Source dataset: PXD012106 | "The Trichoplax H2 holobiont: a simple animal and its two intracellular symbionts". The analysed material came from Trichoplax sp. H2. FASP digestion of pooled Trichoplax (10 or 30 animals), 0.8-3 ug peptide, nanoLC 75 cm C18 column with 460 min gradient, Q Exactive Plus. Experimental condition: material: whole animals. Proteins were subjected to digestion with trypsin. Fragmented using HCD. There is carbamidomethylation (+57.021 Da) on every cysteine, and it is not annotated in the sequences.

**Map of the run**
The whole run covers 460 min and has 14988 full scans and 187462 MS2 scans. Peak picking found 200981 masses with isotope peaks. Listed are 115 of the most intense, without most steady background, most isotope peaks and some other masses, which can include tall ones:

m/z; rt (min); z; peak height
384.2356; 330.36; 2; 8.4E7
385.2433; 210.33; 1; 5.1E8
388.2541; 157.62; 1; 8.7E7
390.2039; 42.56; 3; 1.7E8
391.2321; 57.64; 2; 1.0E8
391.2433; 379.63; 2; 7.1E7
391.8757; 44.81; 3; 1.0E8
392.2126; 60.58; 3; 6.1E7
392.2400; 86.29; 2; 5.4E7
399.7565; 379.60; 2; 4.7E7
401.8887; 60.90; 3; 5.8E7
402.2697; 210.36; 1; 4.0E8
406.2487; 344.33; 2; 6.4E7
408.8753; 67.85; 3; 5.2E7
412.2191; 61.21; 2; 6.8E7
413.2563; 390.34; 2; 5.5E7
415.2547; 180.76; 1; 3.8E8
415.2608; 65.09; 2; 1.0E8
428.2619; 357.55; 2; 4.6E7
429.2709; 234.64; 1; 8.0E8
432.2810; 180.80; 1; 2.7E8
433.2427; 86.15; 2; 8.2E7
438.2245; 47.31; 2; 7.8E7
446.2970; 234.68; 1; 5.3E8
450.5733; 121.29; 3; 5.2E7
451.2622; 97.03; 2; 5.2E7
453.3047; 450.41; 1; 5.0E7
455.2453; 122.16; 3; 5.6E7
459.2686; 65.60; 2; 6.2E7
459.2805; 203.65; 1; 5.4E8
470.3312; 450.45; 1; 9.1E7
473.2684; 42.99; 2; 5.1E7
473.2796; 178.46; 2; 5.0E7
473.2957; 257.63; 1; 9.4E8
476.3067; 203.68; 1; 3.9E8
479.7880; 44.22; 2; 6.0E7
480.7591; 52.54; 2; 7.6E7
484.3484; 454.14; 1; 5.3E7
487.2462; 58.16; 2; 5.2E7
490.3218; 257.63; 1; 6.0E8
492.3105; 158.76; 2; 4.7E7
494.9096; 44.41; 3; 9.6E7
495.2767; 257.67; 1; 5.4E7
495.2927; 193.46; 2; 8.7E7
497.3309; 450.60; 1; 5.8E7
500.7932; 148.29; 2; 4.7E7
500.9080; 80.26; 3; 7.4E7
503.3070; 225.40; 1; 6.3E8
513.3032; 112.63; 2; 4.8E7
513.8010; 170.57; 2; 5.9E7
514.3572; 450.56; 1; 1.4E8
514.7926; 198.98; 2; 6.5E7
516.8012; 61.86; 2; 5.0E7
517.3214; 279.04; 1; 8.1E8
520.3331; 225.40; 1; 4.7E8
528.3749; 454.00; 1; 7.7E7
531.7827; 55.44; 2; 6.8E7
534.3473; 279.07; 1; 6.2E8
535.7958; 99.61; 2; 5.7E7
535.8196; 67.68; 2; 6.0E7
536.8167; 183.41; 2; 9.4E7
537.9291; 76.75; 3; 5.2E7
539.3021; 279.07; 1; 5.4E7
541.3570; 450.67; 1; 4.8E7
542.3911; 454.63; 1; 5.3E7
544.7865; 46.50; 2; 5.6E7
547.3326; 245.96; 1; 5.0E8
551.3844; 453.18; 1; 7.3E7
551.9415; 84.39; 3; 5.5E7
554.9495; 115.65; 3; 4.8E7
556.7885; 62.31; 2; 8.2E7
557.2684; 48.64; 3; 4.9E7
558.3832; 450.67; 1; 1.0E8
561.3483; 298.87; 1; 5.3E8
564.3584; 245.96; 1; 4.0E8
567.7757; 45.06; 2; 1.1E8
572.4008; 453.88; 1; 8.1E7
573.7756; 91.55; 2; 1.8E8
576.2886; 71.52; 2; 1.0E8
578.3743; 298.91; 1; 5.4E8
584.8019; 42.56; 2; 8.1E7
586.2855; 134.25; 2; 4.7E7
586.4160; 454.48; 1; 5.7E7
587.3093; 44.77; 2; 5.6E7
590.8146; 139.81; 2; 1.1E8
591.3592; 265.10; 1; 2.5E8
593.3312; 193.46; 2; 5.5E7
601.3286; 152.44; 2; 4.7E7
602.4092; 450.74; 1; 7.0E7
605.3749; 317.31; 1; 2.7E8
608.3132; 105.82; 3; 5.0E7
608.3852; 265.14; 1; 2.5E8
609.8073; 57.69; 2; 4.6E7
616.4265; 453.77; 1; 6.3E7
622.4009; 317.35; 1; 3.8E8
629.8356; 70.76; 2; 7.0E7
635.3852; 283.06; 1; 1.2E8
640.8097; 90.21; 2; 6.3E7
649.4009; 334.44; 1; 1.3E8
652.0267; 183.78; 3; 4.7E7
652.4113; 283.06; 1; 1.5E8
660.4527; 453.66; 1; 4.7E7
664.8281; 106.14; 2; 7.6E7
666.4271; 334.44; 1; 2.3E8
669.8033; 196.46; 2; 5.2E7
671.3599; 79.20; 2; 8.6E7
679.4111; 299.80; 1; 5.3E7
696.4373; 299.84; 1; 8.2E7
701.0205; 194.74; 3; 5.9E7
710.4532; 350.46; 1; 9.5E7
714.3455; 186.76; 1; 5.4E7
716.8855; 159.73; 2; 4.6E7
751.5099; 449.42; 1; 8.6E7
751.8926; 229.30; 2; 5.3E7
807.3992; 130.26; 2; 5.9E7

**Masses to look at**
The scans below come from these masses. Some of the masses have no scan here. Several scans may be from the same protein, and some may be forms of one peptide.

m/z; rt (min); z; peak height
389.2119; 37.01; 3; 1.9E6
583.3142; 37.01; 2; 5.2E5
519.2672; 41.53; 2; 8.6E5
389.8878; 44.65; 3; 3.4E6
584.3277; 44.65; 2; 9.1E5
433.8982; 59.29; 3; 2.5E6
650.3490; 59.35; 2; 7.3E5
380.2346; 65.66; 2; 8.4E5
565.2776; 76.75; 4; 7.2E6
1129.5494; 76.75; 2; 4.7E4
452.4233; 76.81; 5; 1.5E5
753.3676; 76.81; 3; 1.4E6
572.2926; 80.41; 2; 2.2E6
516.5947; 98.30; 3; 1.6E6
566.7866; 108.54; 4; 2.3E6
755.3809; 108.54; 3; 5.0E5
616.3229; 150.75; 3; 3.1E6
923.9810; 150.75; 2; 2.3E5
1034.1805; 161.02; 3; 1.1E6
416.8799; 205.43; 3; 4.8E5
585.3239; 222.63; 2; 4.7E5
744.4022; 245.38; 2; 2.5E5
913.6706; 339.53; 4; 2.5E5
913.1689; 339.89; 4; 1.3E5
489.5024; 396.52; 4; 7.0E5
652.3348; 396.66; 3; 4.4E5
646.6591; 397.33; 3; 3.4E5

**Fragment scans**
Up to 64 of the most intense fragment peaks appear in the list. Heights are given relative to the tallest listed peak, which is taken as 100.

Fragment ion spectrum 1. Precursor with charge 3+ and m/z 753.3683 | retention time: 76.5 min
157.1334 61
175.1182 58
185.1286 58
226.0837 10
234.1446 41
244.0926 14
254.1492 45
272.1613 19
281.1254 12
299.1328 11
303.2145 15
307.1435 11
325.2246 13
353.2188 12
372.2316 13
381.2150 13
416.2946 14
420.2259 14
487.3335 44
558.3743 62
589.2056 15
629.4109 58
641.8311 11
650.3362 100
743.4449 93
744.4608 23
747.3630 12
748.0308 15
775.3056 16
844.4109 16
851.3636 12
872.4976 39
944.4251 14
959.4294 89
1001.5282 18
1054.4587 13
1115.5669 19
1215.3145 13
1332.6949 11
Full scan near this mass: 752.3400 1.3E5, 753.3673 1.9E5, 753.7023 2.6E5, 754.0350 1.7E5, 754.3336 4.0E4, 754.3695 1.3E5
Ranked matches:
1. LASVKDDDDPSNEENAAAIKR, 0.99
Assignments:
157.1334 → a2
175.1182 → y1
185.1286 → b2
226.0837 → internal NE-18
244.0926 → internal NE
254.1492 → b3-18
272.1613 → b3
281.1254 → internal PSN-18
299.1328 → internal PSN
303.2145 → y2
353.2188 → b4-18
372.2316 → y7^2
416.2946 → y3
487.3335 → y4
558.3743 → y5
629.4109 → y6
641.8311 → y12-17^2
650.3362 → y12^2
743.4449 → y7
747.3630 → precursor-18^3
844.4109 → b8
872.4976 → y8
944.4251 → y17^2
959.4294 → b9
1001.5282 → y9
1115.5669 → y10

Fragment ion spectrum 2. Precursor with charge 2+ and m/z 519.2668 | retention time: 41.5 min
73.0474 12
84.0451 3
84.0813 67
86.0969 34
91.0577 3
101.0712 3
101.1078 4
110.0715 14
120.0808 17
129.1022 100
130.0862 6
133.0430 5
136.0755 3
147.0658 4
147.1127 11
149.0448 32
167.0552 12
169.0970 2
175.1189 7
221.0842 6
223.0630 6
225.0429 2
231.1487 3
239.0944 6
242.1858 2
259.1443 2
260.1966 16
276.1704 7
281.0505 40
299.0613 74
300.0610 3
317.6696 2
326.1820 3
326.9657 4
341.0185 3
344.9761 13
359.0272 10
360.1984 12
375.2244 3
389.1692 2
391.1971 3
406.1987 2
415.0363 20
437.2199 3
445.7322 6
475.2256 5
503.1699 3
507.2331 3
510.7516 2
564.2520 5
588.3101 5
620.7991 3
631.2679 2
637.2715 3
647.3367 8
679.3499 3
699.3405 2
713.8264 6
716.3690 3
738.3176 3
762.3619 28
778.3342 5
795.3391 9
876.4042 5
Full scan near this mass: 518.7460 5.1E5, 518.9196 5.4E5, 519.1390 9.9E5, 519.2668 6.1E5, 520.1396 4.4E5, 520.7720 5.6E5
Ranked matches:
1. FKDGSQDLK, 0.99
Assignments:
84.0451 → immonium Q-17
84.0813 → immonium K-17
86.0969 → immonium L/I
101.0712 → immonium Q
101.1078 → immonium K
120.0808 → immonium F
129.1022 → y1-18
130.0862 → y1-17
147.1127 → y1
242.1858 → y2-18
259.1443 → b2-17
260.1966 → y2
276.1704 → b2
375.2244 → y3
391.1971 → b3
437.2199 → y8-17^2
445.7322 → y8^2
510.7516 → precursor-17^2
647.3367 → y6
762.3619 → y7
778.3342 → b7
Likely co-fragmented peptide: KGEIGGHCQLDGQR [z=3] - y1 175.1189, y3 360.1984, y4 475.2256, y5 588.3101, b7 679.3499, y6 716.3690, y7 876.4042

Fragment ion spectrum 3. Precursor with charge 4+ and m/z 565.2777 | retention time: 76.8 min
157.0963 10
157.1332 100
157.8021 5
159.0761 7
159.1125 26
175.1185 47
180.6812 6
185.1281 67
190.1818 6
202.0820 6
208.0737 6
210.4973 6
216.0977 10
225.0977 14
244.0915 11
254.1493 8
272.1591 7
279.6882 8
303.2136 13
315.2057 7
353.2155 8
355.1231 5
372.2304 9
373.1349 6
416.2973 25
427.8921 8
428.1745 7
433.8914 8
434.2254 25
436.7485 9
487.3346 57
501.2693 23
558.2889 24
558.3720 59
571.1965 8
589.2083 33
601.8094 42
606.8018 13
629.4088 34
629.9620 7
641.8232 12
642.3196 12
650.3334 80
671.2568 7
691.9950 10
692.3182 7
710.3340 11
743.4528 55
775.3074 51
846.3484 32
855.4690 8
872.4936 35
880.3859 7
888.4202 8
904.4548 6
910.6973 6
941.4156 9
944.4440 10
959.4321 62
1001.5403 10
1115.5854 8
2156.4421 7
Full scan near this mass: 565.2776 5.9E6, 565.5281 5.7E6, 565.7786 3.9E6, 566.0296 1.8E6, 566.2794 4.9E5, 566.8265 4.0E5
Same neutral mass as scan 1, in a different charge state and at about the same time. Recurring here: scan 1's y6, y7, y7^2, y8, y9, y10, y12^2 and y17^2.
Ranked matches:
1. LASVKDDDDPSNEENAAAIKR, 0.99
Assignments:
157.1332 → a2
159.0761 → internal AS
175.1185 → y1
185.1281 → b2
202.0820 → internal SN
216.0977 → internal NE-28
244.0915 → internal NE
254.1493 → b3-18
272.1591 → b3
279.6882 → y5^2
303.2136 → y2
315.2057 → y6^2
353.2155 → b4-18
355.1231 → internal NEE-18
372.2304 → y7^2
373.1349 → internal NEE
416.2973 → y3
428.1745 → internal PSNE
433.8914 → y12^3
436.7485 → y8^2
487.3346 → y4
501.2693 → y9^2
558.2889 → y10^2
558.3720 → y5
601.8094 → y11^2
629.4088 → y6
629.9620 → y17^3
641.8232 → y12-17^2
642.3196 → y12-17^2+i
650.3334 → y12^2
691.9950 → y19^3
743.4528 → y7
855.4690 → y8-17
872.4936 → y8
880.3859 → y16^2
941.4156 → b9-18
944.4440 → y17^2
959.4321 → b9
1001.5403 → y9
1115.5854 → y10

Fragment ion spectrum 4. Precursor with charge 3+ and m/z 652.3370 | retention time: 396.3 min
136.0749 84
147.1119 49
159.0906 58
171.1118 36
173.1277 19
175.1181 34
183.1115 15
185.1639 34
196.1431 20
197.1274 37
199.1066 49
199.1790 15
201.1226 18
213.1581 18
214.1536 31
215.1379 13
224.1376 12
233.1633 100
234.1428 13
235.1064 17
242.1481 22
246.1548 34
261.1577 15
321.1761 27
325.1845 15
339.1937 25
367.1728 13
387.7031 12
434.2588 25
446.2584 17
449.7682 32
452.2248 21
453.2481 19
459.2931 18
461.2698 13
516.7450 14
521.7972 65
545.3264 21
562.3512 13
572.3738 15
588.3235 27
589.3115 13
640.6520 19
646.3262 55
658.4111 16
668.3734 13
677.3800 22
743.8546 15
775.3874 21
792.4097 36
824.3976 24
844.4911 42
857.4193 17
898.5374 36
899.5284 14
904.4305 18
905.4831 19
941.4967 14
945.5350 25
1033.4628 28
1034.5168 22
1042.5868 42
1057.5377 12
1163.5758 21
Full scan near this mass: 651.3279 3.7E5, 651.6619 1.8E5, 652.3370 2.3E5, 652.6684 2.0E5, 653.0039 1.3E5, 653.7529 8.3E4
Ranked matches:
1. QLLNHWEELDDKLSSK, 0.99
Assignments:
147.1119 → y1
159.0906 → immonium W
173.1277 → internal LS-28
183.1115 → internal LS-18
201.1226 → internal LS
214.1536 → a2
224.1376 → b2-18
234.1428 → y2
242.1481 → b2
321.1761 → y3
339.1937 → y6^2
387.7031 → b6-18^2
434.2588 → y4
452.2248 → b7-18^2
453.2481 → y8^2
516.7450 → b8-18^2
545.3264 → y5-17
562.3512 → y5
588.3235 → b5-18
589.3115 → b5-17
646.3262 → precursor-18^3
677.3800 → y6
743.8546 → y12^2
775.3874 → b6-17
792.4097 → b6
857.4193 → y14^2
904.4305 → b7-17
905.4831 → y8
1033.4628 → b8-17
1034.5168 → y9
1163.5758 → b9

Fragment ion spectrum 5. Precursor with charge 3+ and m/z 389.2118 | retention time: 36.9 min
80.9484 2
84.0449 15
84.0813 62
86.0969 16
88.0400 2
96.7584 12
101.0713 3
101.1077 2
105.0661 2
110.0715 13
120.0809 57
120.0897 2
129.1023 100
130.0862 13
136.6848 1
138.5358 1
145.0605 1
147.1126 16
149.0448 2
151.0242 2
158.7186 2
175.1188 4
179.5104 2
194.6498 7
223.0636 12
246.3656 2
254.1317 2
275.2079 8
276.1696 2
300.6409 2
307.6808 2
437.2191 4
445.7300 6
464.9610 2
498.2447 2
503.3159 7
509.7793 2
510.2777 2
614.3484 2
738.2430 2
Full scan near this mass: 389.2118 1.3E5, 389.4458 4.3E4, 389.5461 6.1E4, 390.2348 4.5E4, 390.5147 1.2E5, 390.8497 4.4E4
Relative to scan 2, the neutral mass is about 128.09 Da heavier. Recurring here: scan 2's b2 and y1. Shifted by that mass, divided by the ion's charge: scan 2's y3 to 503.3159 (y4 here), y8^2 to 509.7793 (y9^2 here).
Ranked matches:
1. FKDGSQDLKK, 0.95
Assignments:
84.0449 → immonium Q-17
84.0813 → immonium K-17
86.0969 → immonium L/I
88.0400 → immonium D
101.0713 → immonium Q
101.1077 → immonium K
120.0809 → immonium F
129.1023 → y1-18
130.0862 → y1-17
147.1126 → y1
194.6498 → y3^2
275.2079 → y2
276.1696 → b2
307.6808 → y5-17^2
437.2191 → y8-17^2
445.7300 → y8^2
503.3159 → y4
509.7793 → y9^2
510.2777 → y9^2+i
614.3484 → y5-17

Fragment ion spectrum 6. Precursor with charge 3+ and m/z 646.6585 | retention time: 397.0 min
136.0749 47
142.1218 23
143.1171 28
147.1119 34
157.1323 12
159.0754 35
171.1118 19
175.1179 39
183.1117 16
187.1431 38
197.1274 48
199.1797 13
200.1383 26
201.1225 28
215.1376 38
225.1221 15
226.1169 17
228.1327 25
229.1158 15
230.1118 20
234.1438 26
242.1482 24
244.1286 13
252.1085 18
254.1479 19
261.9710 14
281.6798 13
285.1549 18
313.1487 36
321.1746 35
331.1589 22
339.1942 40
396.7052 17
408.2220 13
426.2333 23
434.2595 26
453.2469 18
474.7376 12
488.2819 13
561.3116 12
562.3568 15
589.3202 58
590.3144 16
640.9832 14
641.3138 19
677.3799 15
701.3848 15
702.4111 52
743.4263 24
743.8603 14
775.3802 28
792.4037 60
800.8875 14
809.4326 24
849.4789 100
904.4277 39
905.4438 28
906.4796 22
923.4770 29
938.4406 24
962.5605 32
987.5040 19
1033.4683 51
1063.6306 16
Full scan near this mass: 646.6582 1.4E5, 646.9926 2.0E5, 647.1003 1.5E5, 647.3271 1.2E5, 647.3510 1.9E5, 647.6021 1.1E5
Compared with scan 4, this peptide measures about 17.04 Da lighter. Shared peaks include that scan's y2, y3, y4, y5, y6, y6^2, y8^2 and y12^2. Moved by the same mass: that scan's b6 to 775.3802.
Ranked matches:
1. [-17.0265]-QLLNHWEELDDKLSSK, 0.99
Assignments:
147.1119 → y1
197.1274 → a2
225.1221 → b2
234.1438 → y2
281.6798 → y5^2
321.1746 → y3
339.1942 → y6^2
396.7052 → y7^2
434.2595 → y4
453.2469 → y8^2
562.3568 → y5
640.9832 → precursor-17^3
641.3138 → precursor-17^3+i
677.3799 → y6
743.8603 → y12^2
775.3802 → b6
792.4037 → y7
800.8875 → y13^2
904.4277 → b7
905.4438 → y15-17^2
1033.4683 → b8

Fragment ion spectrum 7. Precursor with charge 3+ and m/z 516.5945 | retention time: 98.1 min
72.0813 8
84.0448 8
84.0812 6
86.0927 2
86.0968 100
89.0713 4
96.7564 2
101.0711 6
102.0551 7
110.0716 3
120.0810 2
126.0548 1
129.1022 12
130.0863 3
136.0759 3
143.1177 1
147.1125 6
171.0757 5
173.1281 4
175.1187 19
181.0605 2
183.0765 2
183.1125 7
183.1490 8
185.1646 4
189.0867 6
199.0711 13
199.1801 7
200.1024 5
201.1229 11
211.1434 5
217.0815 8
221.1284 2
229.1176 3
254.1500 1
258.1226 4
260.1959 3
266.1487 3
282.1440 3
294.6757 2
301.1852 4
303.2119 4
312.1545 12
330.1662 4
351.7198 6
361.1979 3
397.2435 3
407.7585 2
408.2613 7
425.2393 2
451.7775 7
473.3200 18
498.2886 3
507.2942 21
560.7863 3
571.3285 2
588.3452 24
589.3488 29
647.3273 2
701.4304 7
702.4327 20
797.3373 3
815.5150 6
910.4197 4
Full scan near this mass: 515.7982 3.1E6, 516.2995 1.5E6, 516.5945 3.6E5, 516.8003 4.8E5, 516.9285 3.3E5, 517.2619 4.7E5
Ranked matches:
1. EVAQPLIDEDHPGK, 0.90
Assignments:
72.0813 → immonium V
84.0448 → immonium E-18
84.0812 → immonium K-17
86.0968 → immonium L/I
101.0711 → immonium Q
102.0551 → a1
110.0716 → immonium H
129.1022 → y1-18
130.0863 → y1-17
147.1125 → y1
201.1229 → a2
229.1176 → b2
282.1440 → b3-18
301.1852 → y3
560.7863 → y10^2
797.3373 → y7
910.4197 → y8
Likely co-fragmented peptide: ESLIDGIKR [z=2] - y1 175.1187, b2 217.0815, y2 303.2119, b3 330.1662, y4 473.3200, y5 588.3452, y6 701.4304

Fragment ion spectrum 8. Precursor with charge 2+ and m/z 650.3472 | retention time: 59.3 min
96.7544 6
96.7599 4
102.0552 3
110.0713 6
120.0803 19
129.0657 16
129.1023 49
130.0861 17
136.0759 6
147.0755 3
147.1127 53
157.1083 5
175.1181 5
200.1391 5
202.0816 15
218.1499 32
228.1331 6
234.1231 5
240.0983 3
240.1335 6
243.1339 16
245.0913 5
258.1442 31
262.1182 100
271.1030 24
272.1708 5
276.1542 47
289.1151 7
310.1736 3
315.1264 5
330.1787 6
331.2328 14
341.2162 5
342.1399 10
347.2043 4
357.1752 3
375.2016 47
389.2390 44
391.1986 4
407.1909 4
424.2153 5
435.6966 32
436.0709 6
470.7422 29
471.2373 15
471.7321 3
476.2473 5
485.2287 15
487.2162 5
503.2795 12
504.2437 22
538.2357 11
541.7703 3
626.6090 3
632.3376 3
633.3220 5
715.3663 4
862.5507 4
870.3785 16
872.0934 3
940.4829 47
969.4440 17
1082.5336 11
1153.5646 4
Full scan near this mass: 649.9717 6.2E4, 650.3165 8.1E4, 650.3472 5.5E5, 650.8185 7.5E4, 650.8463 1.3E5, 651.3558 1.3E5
Ranked matches:
1. RHEDFQGVIAK, 0.90
Assignments:
102.0552 → immonium E
110.0713 → immonium H
120.0803 → immonium F
129.1023 → y1-18
130.0861 → y1-17
147.1127 → y1
200.1391 → y2-18
218.1499 → y2
276.1542 → b2-18
331.2328 → y3
341.2162 → internal GVIA
407.1909 → b6^2
435.6966 → b7^2
485.2287 → b8^2
538.2357 → b4
541.7703 → b9^2
870.3785 → b7
969.4440 → b8
1082.5336 → b9
1153.5646 → b10

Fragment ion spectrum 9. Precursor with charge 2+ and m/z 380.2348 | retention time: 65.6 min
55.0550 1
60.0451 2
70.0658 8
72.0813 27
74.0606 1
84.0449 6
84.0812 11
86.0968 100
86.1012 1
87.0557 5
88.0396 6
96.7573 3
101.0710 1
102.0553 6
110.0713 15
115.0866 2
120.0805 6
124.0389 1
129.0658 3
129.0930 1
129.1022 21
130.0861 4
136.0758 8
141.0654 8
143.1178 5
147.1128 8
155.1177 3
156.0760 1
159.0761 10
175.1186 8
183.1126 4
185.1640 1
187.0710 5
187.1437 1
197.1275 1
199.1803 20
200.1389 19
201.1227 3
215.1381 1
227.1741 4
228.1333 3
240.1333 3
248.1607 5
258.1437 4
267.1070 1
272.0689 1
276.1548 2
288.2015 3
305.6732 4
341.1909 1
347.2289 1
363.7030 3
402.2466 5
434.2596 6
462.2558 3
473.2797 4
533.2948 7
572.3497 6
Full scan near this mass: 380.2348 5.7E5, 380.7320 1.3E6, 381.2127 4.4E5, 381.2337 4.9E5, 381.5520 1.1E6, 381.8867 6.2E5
Ranked matches:
1. LLASVEK, 0.55
Assignments:
60.0451 → immonium S
72.0813 → immonium V
84.0449 → immonium E-18
84.0812 → immonium K-17
86.0968 → immonium L/I
102.0553 → immonium E
129.1022 → y1-18
130.0861 → y1-17
141.0654 → internal AS-18
147.1128 → y1
159.0761 → internal AS
199.1803 → a2
227.1741 → b2
258.1437 → y2-18
276.1548 → y2
462.2558 → y4
533.2948 → y5

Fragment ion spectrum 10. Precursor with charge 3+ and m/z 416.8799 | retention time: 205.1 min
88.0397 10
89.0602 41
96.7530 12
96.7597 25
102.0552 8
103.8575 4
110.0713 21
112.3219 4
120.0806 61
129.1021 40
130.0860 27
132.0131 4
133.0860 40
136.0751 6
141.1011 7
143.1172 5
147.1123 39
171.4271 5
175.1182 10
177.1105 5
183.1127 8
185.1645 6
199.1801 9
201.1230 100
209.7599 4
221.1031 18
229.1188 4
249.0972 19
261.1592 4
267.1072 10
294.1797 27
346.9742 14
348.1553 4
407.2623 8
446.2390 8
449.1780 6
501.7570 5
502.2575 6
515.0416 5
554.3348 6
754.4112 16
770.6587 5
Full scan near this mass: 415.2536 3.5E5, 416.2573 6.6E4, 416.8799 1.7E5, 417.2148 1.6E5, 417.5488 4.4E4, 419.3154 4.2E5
Ranked matches:
1. DLEHAEFLFK, 0.99
Assignments:
88.0397 → a1
102.0552 → immonium E
110.0713 → immonium H
120.0806 → immonium F
129.1021 → y1-18
130.0860 → y1-17
147.1123 → y1
201.1230 → a2
229.1188 → b2
249.0972 → internal EH-18
261.1592 → internal FL
267.1072 → internal EH
294.1797 → y2
348.1553 → b6^2
407.2623 → y3
446.2390 → y7^2
501.7570 → y8-18^2
502.2575 → y8-17^2
554.3348 → y4
754.4112 → y6

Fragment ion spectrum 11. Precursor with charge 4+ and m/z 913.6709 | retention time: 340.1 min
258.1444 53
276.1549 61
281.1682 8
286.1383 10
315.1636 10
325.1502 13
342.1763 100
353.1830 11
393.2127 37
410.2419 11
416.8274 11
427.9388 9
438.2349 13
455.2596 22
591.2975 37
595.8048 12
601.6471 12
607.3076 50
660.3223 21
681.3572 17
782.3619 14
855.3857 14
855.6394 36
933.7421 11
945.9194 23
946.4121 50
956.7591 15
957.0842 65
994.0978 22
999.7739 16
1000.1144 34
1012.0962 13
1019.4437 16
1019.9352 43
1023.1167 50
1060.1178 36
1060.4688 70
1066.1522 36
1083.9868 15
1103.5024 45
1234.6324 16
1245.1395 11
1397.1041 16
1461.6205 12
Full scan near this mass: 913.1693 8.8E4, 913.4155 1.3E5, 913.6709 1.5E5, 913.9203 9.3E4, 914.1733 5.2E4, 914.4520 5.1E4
Ranked matches:
1. VNQLQAQANELCDKFPDDEDEIRAGSDSLDEK at M+2, 0.85
Assignments:
258.1444 → y2-18
276.1549 → y2
325.1502 → b3-17
342.1763 → b3
438.2349 → b4-17
455.2596 → b4
591.2975 → y5
595.8048 → y11^2
660.3223 → y12^2
782.3619 → y14^2
945.9194 → y17^2
956.7591 → y25^3
1019.4437 → y18^2
1023.1167 → y27^3
1103.5024 → y29^3

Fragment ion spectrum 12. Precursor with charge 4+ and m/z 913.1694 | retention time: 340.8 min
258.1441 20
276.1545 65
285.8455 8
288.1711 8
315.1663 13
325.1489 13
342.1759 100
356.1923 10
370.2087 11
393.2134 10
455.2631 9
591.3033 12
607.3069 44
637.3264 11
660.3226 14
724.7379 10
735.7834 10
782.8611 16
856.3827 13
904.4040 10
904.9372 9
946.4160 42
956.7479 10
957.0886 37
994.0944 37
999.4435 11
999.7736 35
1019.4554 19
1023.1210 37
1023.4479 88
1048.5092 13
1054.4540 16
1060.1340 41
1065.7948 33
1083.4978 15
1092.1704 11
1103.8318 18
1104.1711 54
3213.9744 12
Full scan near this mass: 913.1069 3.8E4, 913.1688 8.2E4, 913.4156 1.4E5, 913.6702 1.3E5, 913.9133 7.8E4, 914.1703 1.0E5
Ranked matches:
1. VNQLQAQANELCDKFPDDEDEIRAGSDSLDEK, 0.90
Assignments:
258.1441 → y2-18
276.1545 → y2
325.1489 → b3-17
342.1759 → b3
356.1923 → internal NQL
370.2087 → internal QLQ
455.2631 → b4
591.3033 → y5
637.3264 → b6-17
660.3226 → y12^2
904.4040 → y9-17
956.7479 → y25^3
999.4435 → y26^3
999.7736 → y26^3+i
1019.4554 → y18^2
1023.1210 → y27^3
1023.4479 → y27^3+i
1065.7948 → y28^3
1083.4978 → y19^2

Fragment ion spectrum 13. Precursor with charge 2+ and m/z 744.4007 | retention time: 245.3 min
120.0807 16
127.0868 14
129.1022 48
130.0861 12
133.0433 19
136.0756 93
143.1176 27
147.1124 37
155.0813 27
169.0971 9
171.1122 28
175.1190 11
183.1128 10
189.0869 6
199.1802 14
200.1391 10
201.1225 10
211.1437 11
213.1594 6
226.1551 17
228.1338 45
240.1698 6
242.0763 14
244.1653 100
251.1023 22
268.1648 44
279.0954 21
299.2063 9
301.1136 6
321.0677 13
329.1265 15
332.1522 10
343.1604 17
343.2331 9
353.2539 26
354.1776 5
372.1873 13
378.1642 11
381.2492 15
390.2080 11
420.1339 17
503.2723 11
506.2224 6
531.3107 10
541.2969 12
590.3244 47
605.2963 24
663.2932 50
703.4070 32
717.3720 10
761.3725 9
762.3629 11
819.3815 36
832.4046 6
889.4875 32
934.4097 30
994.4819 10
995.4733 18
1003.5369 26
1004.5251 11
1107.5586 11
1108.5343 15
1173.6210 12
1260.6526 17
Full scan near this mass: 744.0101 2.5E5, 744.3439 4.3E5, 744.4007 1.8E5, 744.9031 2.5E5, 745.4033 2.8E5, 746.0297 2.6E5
Ranked matches:
1. LNSGLNWLSLQSR, 0.99
Assignments:
175.1190 → y1
200.1391 → a2
228.1338 → b2
354.1776 → b4-18
372.1873 → b4
390.2080 → y3
590.3244 → y5
703.4070 → y6
889.4875 → y7
1003.5369 → y8
1260.6526 → y11

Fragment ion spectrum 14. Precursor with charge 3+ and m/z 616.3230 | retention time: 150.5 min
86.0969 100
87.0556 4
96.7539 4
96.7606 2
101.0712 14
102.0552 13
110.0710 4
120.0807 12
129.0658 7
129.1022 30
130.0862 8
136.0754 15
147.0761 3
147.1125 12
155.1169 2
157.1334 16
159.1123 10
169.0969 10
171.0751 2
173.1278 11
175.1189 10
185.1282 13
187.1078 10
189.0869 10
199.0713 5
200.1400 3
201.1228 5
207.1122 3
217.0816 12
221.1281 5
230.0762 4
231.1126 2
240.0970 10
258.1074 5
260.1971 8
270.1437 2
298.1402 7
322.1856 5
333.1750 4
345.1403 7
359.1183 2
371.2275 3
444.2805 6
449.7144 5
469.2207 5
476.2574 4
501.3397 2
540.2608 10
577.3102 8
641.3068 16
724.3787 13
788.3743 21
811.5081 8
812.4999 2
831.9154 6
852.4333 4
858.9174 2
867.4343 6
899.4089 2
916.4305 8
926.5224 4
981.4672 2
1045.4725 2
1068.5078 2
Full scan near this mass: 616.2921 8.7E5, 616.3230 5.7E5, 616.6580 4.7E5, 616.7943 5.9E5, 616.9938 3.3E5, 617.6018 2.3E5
Ranked matches:
1. IANDESYKDPVNIQIK, 0.90
Assignments:
86.0969 → immonium L/I
87.0556 → immonium N
101.0712 → immonium Q
102.0552 → immonium E
129.1022 → y1-18
130.0862 → y1-17
136.0754 → immonium Y
147.1125 → y1
157.1334 → a2
185.1282 → b2
260.1971 → y2
359.1183 → internal NDE
371.2275 → y3-17
501.3397 → y4
811.5081 → y7
831.9154 → y14^2
858.9174 → y15-17^2
867.4343 → y15^2
926.5224 → y8
Likely co-fragmented peptide: VSEQFTAM[+15.9949]FR [z=2] - y1 175.1189, b2 187.1078, y2 322.1856, y3 469.2207, y4 540.2608, y5 641.3068, y6 788.3743, y7 916.4305, y8 1045.4725

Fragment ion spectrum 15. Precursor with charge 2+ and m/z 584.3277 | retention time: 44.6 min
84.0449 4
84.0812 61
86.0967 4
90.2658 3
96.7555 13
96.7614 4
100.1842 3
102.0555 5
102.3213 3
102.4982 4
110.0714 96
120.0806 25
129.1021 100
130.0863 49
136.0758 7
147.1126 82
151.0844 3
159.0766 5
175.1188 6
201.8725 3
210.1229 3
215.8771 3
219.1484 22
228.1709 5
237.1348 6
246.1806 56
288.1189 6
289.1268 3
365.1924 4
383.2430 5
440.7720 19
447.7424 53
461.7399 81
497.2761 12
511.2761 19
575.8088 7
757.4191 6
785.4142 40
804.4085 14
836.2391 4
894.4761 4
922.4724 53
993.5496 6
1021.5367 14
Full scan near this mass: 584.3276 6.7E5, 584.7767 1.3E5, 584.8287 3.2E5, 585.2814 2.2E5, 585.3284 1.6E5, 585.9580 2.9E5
Ranked matches:
1. TGELRVEHVK, 0.99
Assignments:
84.0449 → immonium E-18
84.0812 → immonium K-17
86.0967 → immonium L/I
102.0555 → immonium E
110.0714 → immonium H
129.1021 → y1-18
130.0863 → y1-17
147.1126 → y1
159.0766 → b2
228.1709 → y2-18
237.1348 → internal HV
246.1806 → y2
288.1189 → b3
383.2430 → y3
440.7720 → y7^2
461.7399 → b8^2
511.2761 → b9^2
575.8088 → precursor-17^2
757.4191 → a7
785.4142 → b7
894.4761 → a8
922.4724 → b8
993.5496 → a9
1021.5367 → b9

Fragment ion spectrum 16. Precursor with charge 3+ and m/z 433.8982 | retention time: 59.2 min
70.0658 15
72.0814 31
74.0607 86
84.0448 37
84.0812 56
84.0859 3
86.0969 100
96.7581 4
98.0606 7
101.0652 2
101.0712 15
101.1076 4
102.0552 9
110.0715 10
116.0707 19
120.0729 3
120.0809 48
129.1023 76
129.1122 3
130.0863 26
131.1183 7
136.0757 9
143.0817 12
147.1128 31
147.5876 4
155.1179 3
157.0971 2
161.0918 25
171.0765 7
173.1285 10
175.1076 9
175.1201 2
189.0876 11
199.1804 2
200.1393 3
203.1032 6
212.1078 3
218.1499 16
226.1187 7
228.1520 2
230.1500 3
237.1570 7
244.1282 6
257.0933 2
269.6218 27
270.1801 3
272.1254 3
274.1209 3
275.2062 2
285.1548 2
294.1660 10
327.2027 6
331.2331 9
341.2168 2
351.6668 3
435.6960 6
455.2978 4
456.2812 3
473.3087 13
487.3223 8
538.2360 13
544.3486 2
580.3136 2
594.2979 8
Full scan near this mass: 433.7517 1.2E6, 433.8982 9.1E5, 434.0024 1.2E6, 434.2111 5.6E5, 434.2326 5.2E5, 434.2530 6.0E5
The same neutral mass as scan 8, in a different charge state and at about the same time. Shared peaks include scan 8's b4, b7^2, y1, y2 and y3.
Ranked matches:
1. RHEDFQGVIAK, 0.99
Assignments:
72.0814 → immonium V
74.0607 → y1^2
84.0448 → immonium E-18
84.0812 → immonium K-17
86.0969 → immonium L/I
101.0652 → y2-17^2
101.0712 → immonium Q
101.1076 → immonium K
102.0552 → immonium E
110.0715 → immonium H
120.0809 → immonium F
129.1023 → y1-18
129.1122 → a1
130.0863 → y1-17
147.1128 → y1
147.5876 → b2^2
157.0971 → internal GV
200.1393 → y2-18
203.1032 → b3-18^2
212.1078 → b3^2
218.1499 → y2
269.6218 → b4^2
270.1801 → internal GVI
285.1548 → internal QGV
294.1660 → b2
331.2331 → y3
341.2168 → internal GVIA
435.6960 → b7^2
487.3223 → y5
538.2360 → b4

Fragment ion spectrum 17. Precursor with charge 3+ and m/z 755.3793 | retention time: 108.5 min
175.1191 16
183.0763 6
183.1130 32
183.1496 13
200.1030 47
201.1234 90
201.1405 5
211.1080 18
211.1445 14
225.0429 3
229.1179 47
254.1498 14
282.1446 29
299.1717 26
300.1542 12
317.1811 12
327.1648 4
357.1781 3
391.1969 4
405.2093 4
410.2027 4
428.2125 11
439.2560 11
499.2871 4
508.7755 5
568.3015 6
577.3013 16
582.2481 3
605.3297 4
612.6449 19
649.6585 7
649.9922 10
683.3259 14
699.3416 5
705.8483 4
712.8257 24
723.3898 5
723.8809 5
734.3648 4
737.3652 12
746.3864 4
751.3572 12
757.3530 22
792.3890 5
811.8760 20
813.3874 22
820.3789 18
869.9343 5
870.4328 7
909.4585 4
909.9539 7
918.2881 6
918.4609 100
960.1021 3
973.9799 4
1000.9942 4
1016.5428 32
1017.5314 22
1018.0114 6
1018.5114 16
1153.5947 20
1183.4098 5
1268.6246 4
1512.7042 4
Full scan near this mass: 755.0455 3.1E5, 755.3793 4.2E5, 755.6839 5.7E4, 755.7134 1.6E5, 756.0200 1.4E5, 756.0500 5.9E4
Ranked matches:
1. EVAQPLIDEDHPGKETVTER at M+1, 0.99
Assignments:
175.1191 → y1
183.1496 → internal PL-28
200.1030 → internal AQ
201.1234 → a2
211.1080 → b2-18
211.1445 → internal PL
229.1179 → b2
282.1446 → b3-18
299.1717 → internal VAQ
300.1542 → b3
405.2093 → y3
410.2027 → b4-18
428.2125 → b4
439.2560 → internal PLID
508.7755 → y9^2
568.3015 → y10-18^2
577.3013 → y10^2
605.3297 → y5
683.3259 → internal PLIDED
699.3416 → y12^2
734.3648 → y6
813.3874 → y14^2
869.9343 → y15^2
870.4328 → y15^2+i
909.4585 → y16-18^2
909.9539 → y16-17^2
918.4609 → y16^2
973.9799 → y17-17^2
1016.5428 → y9
1018.0114 → y18^2
1018.5114 → y18^2+i
1153.5947 → y10
1268.6246 → y11
1512.7042 → y13

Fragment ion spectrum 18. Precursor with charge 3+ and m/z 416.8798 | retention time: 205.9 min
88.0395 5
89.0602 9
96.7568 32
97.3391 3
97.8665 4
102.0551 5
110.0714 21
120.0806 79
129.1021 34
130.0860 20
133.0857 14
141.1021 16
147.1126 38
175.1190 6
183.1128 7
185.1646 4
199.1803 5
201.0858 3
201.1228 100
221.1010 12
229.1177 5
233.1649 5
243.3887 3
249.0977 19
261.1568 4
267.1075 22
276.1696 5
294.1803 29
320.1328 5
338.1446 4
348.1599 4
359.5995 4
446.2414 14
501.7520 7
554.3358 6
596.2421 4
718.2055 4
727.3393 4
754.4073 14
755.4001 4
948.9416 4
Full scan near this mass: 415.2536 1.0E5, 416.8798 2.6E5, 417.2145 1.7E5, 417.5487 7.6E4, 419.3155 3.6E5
The same precursor as scan 10. Shared peaks include that scan's b2, b6^2, y1, y2, y4, y6 and y7^2.
Ranked matches:
1. DLEHAEFLFK, 0.99
Assignments:
88.0395 → a1
102.0551 → immonium E
110.0714 → immonium H
120.0806 → immonium F
129.1021 → y1-18
130.0860 → y1-17
147.1126 → y1
201.0858 → internal AE
201.1228 → a2
229.1177 → b2
233.1649 → internal FL-28
249.0977 → internal EH-18
261.1568 → internal FL
267.1075 → internal EH
276.1696 → y2-18
294.1803 → y2
320.1328 → internal EHA-18
338.1446 → internal EHA
348.1599 → b6^2
446.2414 → y7^2
501.7520 → y8-18^2
554.3358 → y4
754.4073 → y6

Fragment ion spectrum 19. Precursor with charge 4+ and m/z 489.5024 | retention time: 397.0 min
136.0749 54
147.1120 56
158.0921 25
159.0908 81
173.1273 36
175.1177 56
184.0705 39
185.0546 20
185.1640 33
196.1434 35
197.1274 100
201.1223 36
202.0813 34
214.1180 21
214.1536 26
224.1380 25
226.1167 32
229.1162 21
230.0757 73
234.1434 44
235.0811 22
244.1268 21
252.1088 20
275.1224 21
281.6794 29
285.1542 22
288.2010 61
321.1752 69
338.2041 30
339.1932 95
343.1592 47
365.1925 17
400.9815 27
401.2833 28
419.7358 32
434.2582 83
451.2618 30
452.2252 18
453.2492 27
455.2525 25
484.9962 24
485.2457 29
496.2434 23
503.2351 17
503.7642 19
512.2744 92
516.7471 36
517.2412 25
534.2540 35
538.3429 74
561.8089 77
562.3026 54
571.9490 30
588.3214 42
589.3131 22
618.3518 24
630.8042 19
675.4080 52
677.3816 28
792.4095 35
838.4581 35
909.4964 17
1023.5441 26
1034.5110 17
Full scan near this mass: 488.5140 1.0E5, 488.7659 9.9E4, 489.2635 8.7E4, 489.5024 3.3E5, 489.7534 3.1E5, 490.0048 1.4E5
The same neutral mass as scan 4, in a different charge state. The peaks in common include scan 4's b6, y1, y2, y3, y4, y6, y6^2 and y8^2.
Ranked matches:
1. QLLNHWEELDDKLSSK, 0.99
Assignments:
147.1120 → y1
159.0908 → immonium W
214.1536 → a2
224.1380 → b2-18
234.1434 → y2
281.6794 → y5^2
321.1752 → y3
338.2041 → b3-17
339.1932 → y6^2
365.1925 → internal LNH
434.2582 → y4
451.2618 → b4-18
452.2252 → b7-18^2
453.2492 → y8^2
484.9962 → precursor-18^4
485.2457 → precursor-17^4
496.2434 → y12^3
516.7471 → b8-18^2
517.2412 → b8-17^2
534.2540 → y13^3
571.9490 → y14^3
588.3214 → b5-18
630.8042 → b10-18^2
677.3816 → y6
792.4095 → b6

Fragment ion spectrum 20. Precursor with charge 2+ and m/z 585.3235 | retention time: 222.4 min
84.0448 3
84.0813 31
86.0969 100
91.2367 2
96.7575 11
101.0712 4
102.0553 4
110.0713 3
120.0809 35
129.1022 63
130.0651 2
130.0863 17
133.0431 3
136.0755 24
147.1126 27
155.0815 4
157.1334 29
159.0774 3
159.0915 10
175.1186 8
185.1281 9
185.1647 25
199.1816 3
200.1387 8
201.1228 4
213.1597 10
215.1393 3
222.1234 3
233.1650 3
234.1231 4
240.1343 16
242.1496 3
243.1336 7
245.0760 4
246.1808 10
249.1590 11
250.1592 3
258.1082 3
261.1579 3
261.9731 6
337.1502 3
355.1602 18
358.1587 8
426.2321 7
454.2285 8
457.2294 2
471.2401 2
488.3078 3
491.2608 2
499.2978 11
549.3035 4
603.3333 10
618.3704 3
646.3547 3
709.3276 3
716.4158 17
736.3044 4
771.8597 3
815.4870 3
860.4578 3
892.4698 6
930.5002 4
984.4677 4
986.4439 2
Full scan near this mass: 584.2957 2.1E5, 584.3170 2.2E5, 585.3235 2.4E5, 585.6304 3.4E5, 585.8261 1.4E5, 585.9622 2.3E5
Ranked matches:
1. [-17.0265]-QKDVLDELVK, 0.99
Assignments:
84.0448 → a1
84.0813 → immonium K-17
86.0969 → immonium L/I
101.0712 → immonium Q
102.0553 → immonium E
129.1022 → y1-18
130.0863 → y1-17
147.1126 → y1
222.1234 → b2-18
240.1343 → b2
246.1808 → y2
337.1502 → b3-18
355.1602 → b3
358.1587 → internal LDE
426.2321 → a4
454.2285 → b4
457.2294 → internal VLDE
488.3078 → y4
549.3035 → b5-18
603.3333 → y5
716.4158 → y6
815.4870 → y7

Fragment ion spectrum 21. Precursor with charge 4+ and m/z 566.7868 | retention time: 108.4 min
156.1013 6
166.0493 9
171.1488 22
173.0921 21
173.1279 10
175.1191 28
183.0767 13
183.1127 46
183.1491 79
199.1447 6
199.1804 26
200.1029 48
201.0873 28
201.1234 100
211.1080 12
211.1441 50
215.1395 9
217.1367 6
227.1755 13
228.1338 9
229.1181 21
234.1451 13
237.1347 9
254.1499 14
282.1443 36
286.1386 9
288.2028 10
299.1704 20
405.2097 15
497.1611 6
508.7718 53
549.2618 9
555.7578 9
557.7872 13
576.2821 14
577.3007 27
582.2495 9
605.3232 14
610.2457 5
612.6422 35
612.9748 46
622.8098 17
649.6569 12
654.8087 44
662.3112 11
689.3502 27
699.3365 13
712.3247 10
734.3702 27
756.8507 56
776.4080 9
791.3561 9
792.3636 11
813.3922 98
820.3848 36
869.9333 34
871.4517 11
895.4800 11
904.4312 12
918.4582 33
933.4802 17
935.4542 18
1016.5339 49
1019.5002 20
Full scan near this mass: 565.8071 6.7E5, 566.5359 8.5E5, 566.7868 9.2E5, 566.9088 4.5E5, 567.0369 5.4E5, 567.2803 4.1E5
Ranked matches:
1. EVAQPLIDEDHPGKETVTER at M+1, 0.99
Assignments:
175.1191 → y1
183.1491 → internal PL-28
199.1804 → internal LI-28
200.1029 → internal AQ
201.1234 → a2
211.1080 → b2-18
211.1441 → internal PL
227.1755 → internal LI
229.1181 → b2
282.1443 → b3-18
299.1704 → internal VAQ
405.2097 → y3
497.1611 → internal DEDH
508.7718 → y9^2
577.3007 → y10^2
605.3232 → y5
612.6422 → y16^3
612.9748 → y16^3+i
699.3365 → y12^2
734.3702 → y6
756.8507 → y13^2
813.3922 → y14^2
869.9333 → y15^2
918.4582 → y16^2
1016.5339 → y9

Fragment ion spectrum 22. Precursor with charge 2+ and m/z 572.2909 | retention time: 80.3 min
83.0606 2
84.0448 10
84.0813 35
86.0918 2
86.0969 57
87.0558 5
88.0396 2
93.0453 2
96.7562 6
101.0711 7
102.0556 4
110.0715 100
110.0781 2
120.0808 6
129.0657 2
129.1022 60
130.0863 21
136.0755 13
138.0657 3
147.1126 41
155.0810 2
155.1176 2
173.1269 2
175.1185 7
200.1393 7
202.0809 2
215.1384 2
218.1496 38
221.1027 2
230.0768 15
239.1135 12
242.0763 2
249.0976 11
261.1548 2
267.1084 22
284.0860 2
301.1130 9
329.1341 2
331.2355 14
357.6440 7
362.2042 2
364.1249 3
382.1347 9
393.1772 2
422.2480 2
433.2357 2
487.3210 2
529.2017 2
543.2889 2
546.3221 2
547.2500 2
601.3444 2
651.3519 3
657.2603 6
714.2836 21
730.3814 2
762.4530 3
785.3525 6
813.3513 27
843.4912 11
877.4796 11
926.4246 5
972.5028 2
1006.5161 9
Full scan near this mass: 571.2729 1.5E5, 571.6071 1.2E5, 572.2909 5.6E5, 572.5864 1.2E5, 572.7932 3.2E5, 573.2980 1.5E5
Compared with scan 16, the neutral mass is about 156.11 Da lighter. Recurring here: scan 16's y1, y2, y3 and y5. Shifted by that mass, divided by the ion's charge: scan 16's b4 to 382.1347 (b3 here), b7^2 to 357.6440 (b6^2 here).
Ranked matches:
1. HEDFQGVIAK, 0.99
Assignments:
84.0448 → immonium E-18
84.0813 → immonium K-17
86.0969 → immonium L/I
88.0396 → immonium D
101.0711 → immonium Q
102.0556 → immonium E
110.0715 → immonium H
120.0808 → immonium F
129.1022 → y1-18
130.0863 → y1-17
147.1126 → y1
200.1393 → y2-18
218.1496 → y2
239.1135 → a2
249.0976 → b2-18
267.1084 → b2
329.1341 → b5^2
331.2355 → y3
357.6440 → b6^2
364.1249 → b3-18
382.1347 → b3
487.3210 → y5
529.2017 → b4
657.2603 → b5
714.2836 → b6
762.4530 → y7
785.3525 → a7
813.3513 → b7
877.4796 → y8
926.4246 → b8
1006.5161 → y9

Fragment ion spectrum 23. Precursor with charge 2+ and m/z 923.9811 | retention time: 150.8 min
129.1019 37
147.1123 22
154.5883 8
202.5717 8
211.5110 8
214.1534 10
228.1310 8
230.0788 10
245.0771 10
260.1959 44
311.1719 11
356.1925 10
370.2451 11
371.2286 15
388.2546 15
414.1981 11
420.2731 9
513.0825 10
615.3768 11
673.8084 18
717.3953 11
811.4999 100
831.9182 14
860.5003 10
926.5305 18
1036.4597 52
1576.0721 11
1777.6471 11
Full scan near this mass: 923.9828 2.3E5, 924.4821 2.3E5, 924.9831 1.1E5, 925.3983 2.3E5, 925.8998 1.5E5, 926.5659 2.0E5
Same neutral mass as scan 14, at another charge and at about the same time. The peaks in common include that scan's y1, y2, y7, y8 and y14^2.
Ranked matches:
1. IANDESYKDPVNIQIK, 0.99
Assignments:
129.1019 → y1-18
147.1123 → y1
230.0788 → internal ND
245.0771 → internal DE
260.1959 → y2
311.1719 → internal PVN
356.1925 → internal NIQ
370.2451 → y3-18
371.2286 → y3-17
388.2546 → y3
414.1981 → b4
615.3768 → y5
673.8084 → b12^2
811.4999 → y7
831.9182 → y14^2
926.5305 → y8
1036.4597 → b9

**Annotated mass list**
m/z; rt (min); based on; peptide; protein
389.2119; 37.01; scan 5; FKDGSQDLKK; SH3 domain-containing protein (B3S6I6)
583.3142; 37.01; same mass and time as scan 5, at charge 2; FKDGSQDLKK; SH3 domain-containing protein (B3S6I6)
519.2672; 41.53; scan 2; FKDGSQDLK; SH3 domain-containing protein (B3S6I6)
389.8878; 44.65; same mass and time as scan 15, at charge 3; TGELRVEHVK; SH3 domain-containing protein (B3S6I6)
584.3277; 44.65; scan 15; TGELRVEHVK; SH3 domain-containing protein (B3S6I6)
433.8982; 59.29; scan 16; RHEDFQGVIAK; SH3 domain-containing protein (B3S6I6)
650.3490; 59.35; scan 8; RHEDFQGVIAK; SH3 domain-containing protein (B3S6I6)
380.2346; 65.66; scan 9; LLASVEK (uncertain); SH3 domain-containing protein (B3S6I6), if the peptide is right
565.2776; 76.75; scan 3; LASVKDDDDPSNEENAAAIKR; SH3 domain-containing protein (B3S6I6)
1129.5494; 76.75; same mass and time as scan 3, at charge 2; LASVKDDDDPSNEENAAAIKR; SH3 domain-containing protein (B3S6I6)
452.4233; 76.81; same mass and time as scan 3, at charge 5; LASVKDDDDPSNEENAAAIKR; SH3 domain-containing protein (B3S6I6)
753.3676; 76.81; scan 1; LASVKDDDDPSNEENAAAIKR; SH3 domain-containing protein (B3S6I6)
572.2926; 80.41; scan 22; HEDFQGVIAK; SH3 domain-containing protein (B3S6I6)
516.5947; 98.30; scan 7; EVAQPLIDEDHPGK; SH3 domain-containing protein (B3S6I6)
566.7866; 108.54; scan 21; EVAQPLIDEDHPGKETVTER at M+1; SH3 domain-containing protein (B3S6I6)
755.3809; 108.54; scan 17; EVAQPLIDEDHPGKETVTER at M+1; SH3 domain-containing protein (B3S6I6)
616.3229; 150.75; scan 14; IANDESYKDPVNIQIK; SH3 domain-containing protein (B3S6I6)
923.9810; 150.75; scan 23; IANDESYKDPVNIQIK; SH3 domain-containing protein (B3S6I6)
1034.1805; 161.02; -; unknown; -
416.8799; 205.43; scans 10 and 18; DLEHAEFLFK; SH3 domain-containing protein (B3S6I6)
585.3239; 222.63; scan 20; [-17.0265]-QKDVLDELVK; SH3 domain-containing protein (B3S6I6)
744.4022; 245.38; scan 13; LNSGLNWLSLQSR; SH3 domain-containing protein (B3S6I6)
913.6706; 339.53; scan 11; VNQLQAQANELCDKFPDDEDEIRAGSDSLDEK at M+2; SH3 domain-containing protein (B3S6I6)
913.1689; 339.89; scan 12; VNQLQAQANELCDKFPDDEDEIRAGSDSLDEK; SH3 domain-containing protein (B3S6I6)
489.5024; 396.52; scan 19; QLLNHWEELDDKLSSK; SH3 domain-containing protein (B3S6I6)
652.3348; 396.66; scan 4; QLLNHWEELDDKLSSK; SH3 domain-containing protein (B3S6I6)
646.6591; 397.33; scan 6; [-17.0265]-QLLNHWEELDDKLSSK; SH3 domain-containing protein (B3S6I6)

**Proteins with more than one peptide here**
- Scans 1, 2, 3, 4, 5, 6, 7, 8, 10, 11, 12, 13, 14, 15, 16, 17, 18, 19, 20, 21, 22 and 23: 14 peptides of SH3 domain-containing protein (TRIADDRAFT_59818, B3S6I6, Trichoplax adhaerens). These scans cover residues 32-41, 69-84, 87-107, 129-144, 183-192, 203-232, 278-298, 314-345 and 360-372 of its 2413 residues. Scan 9 may belong here too.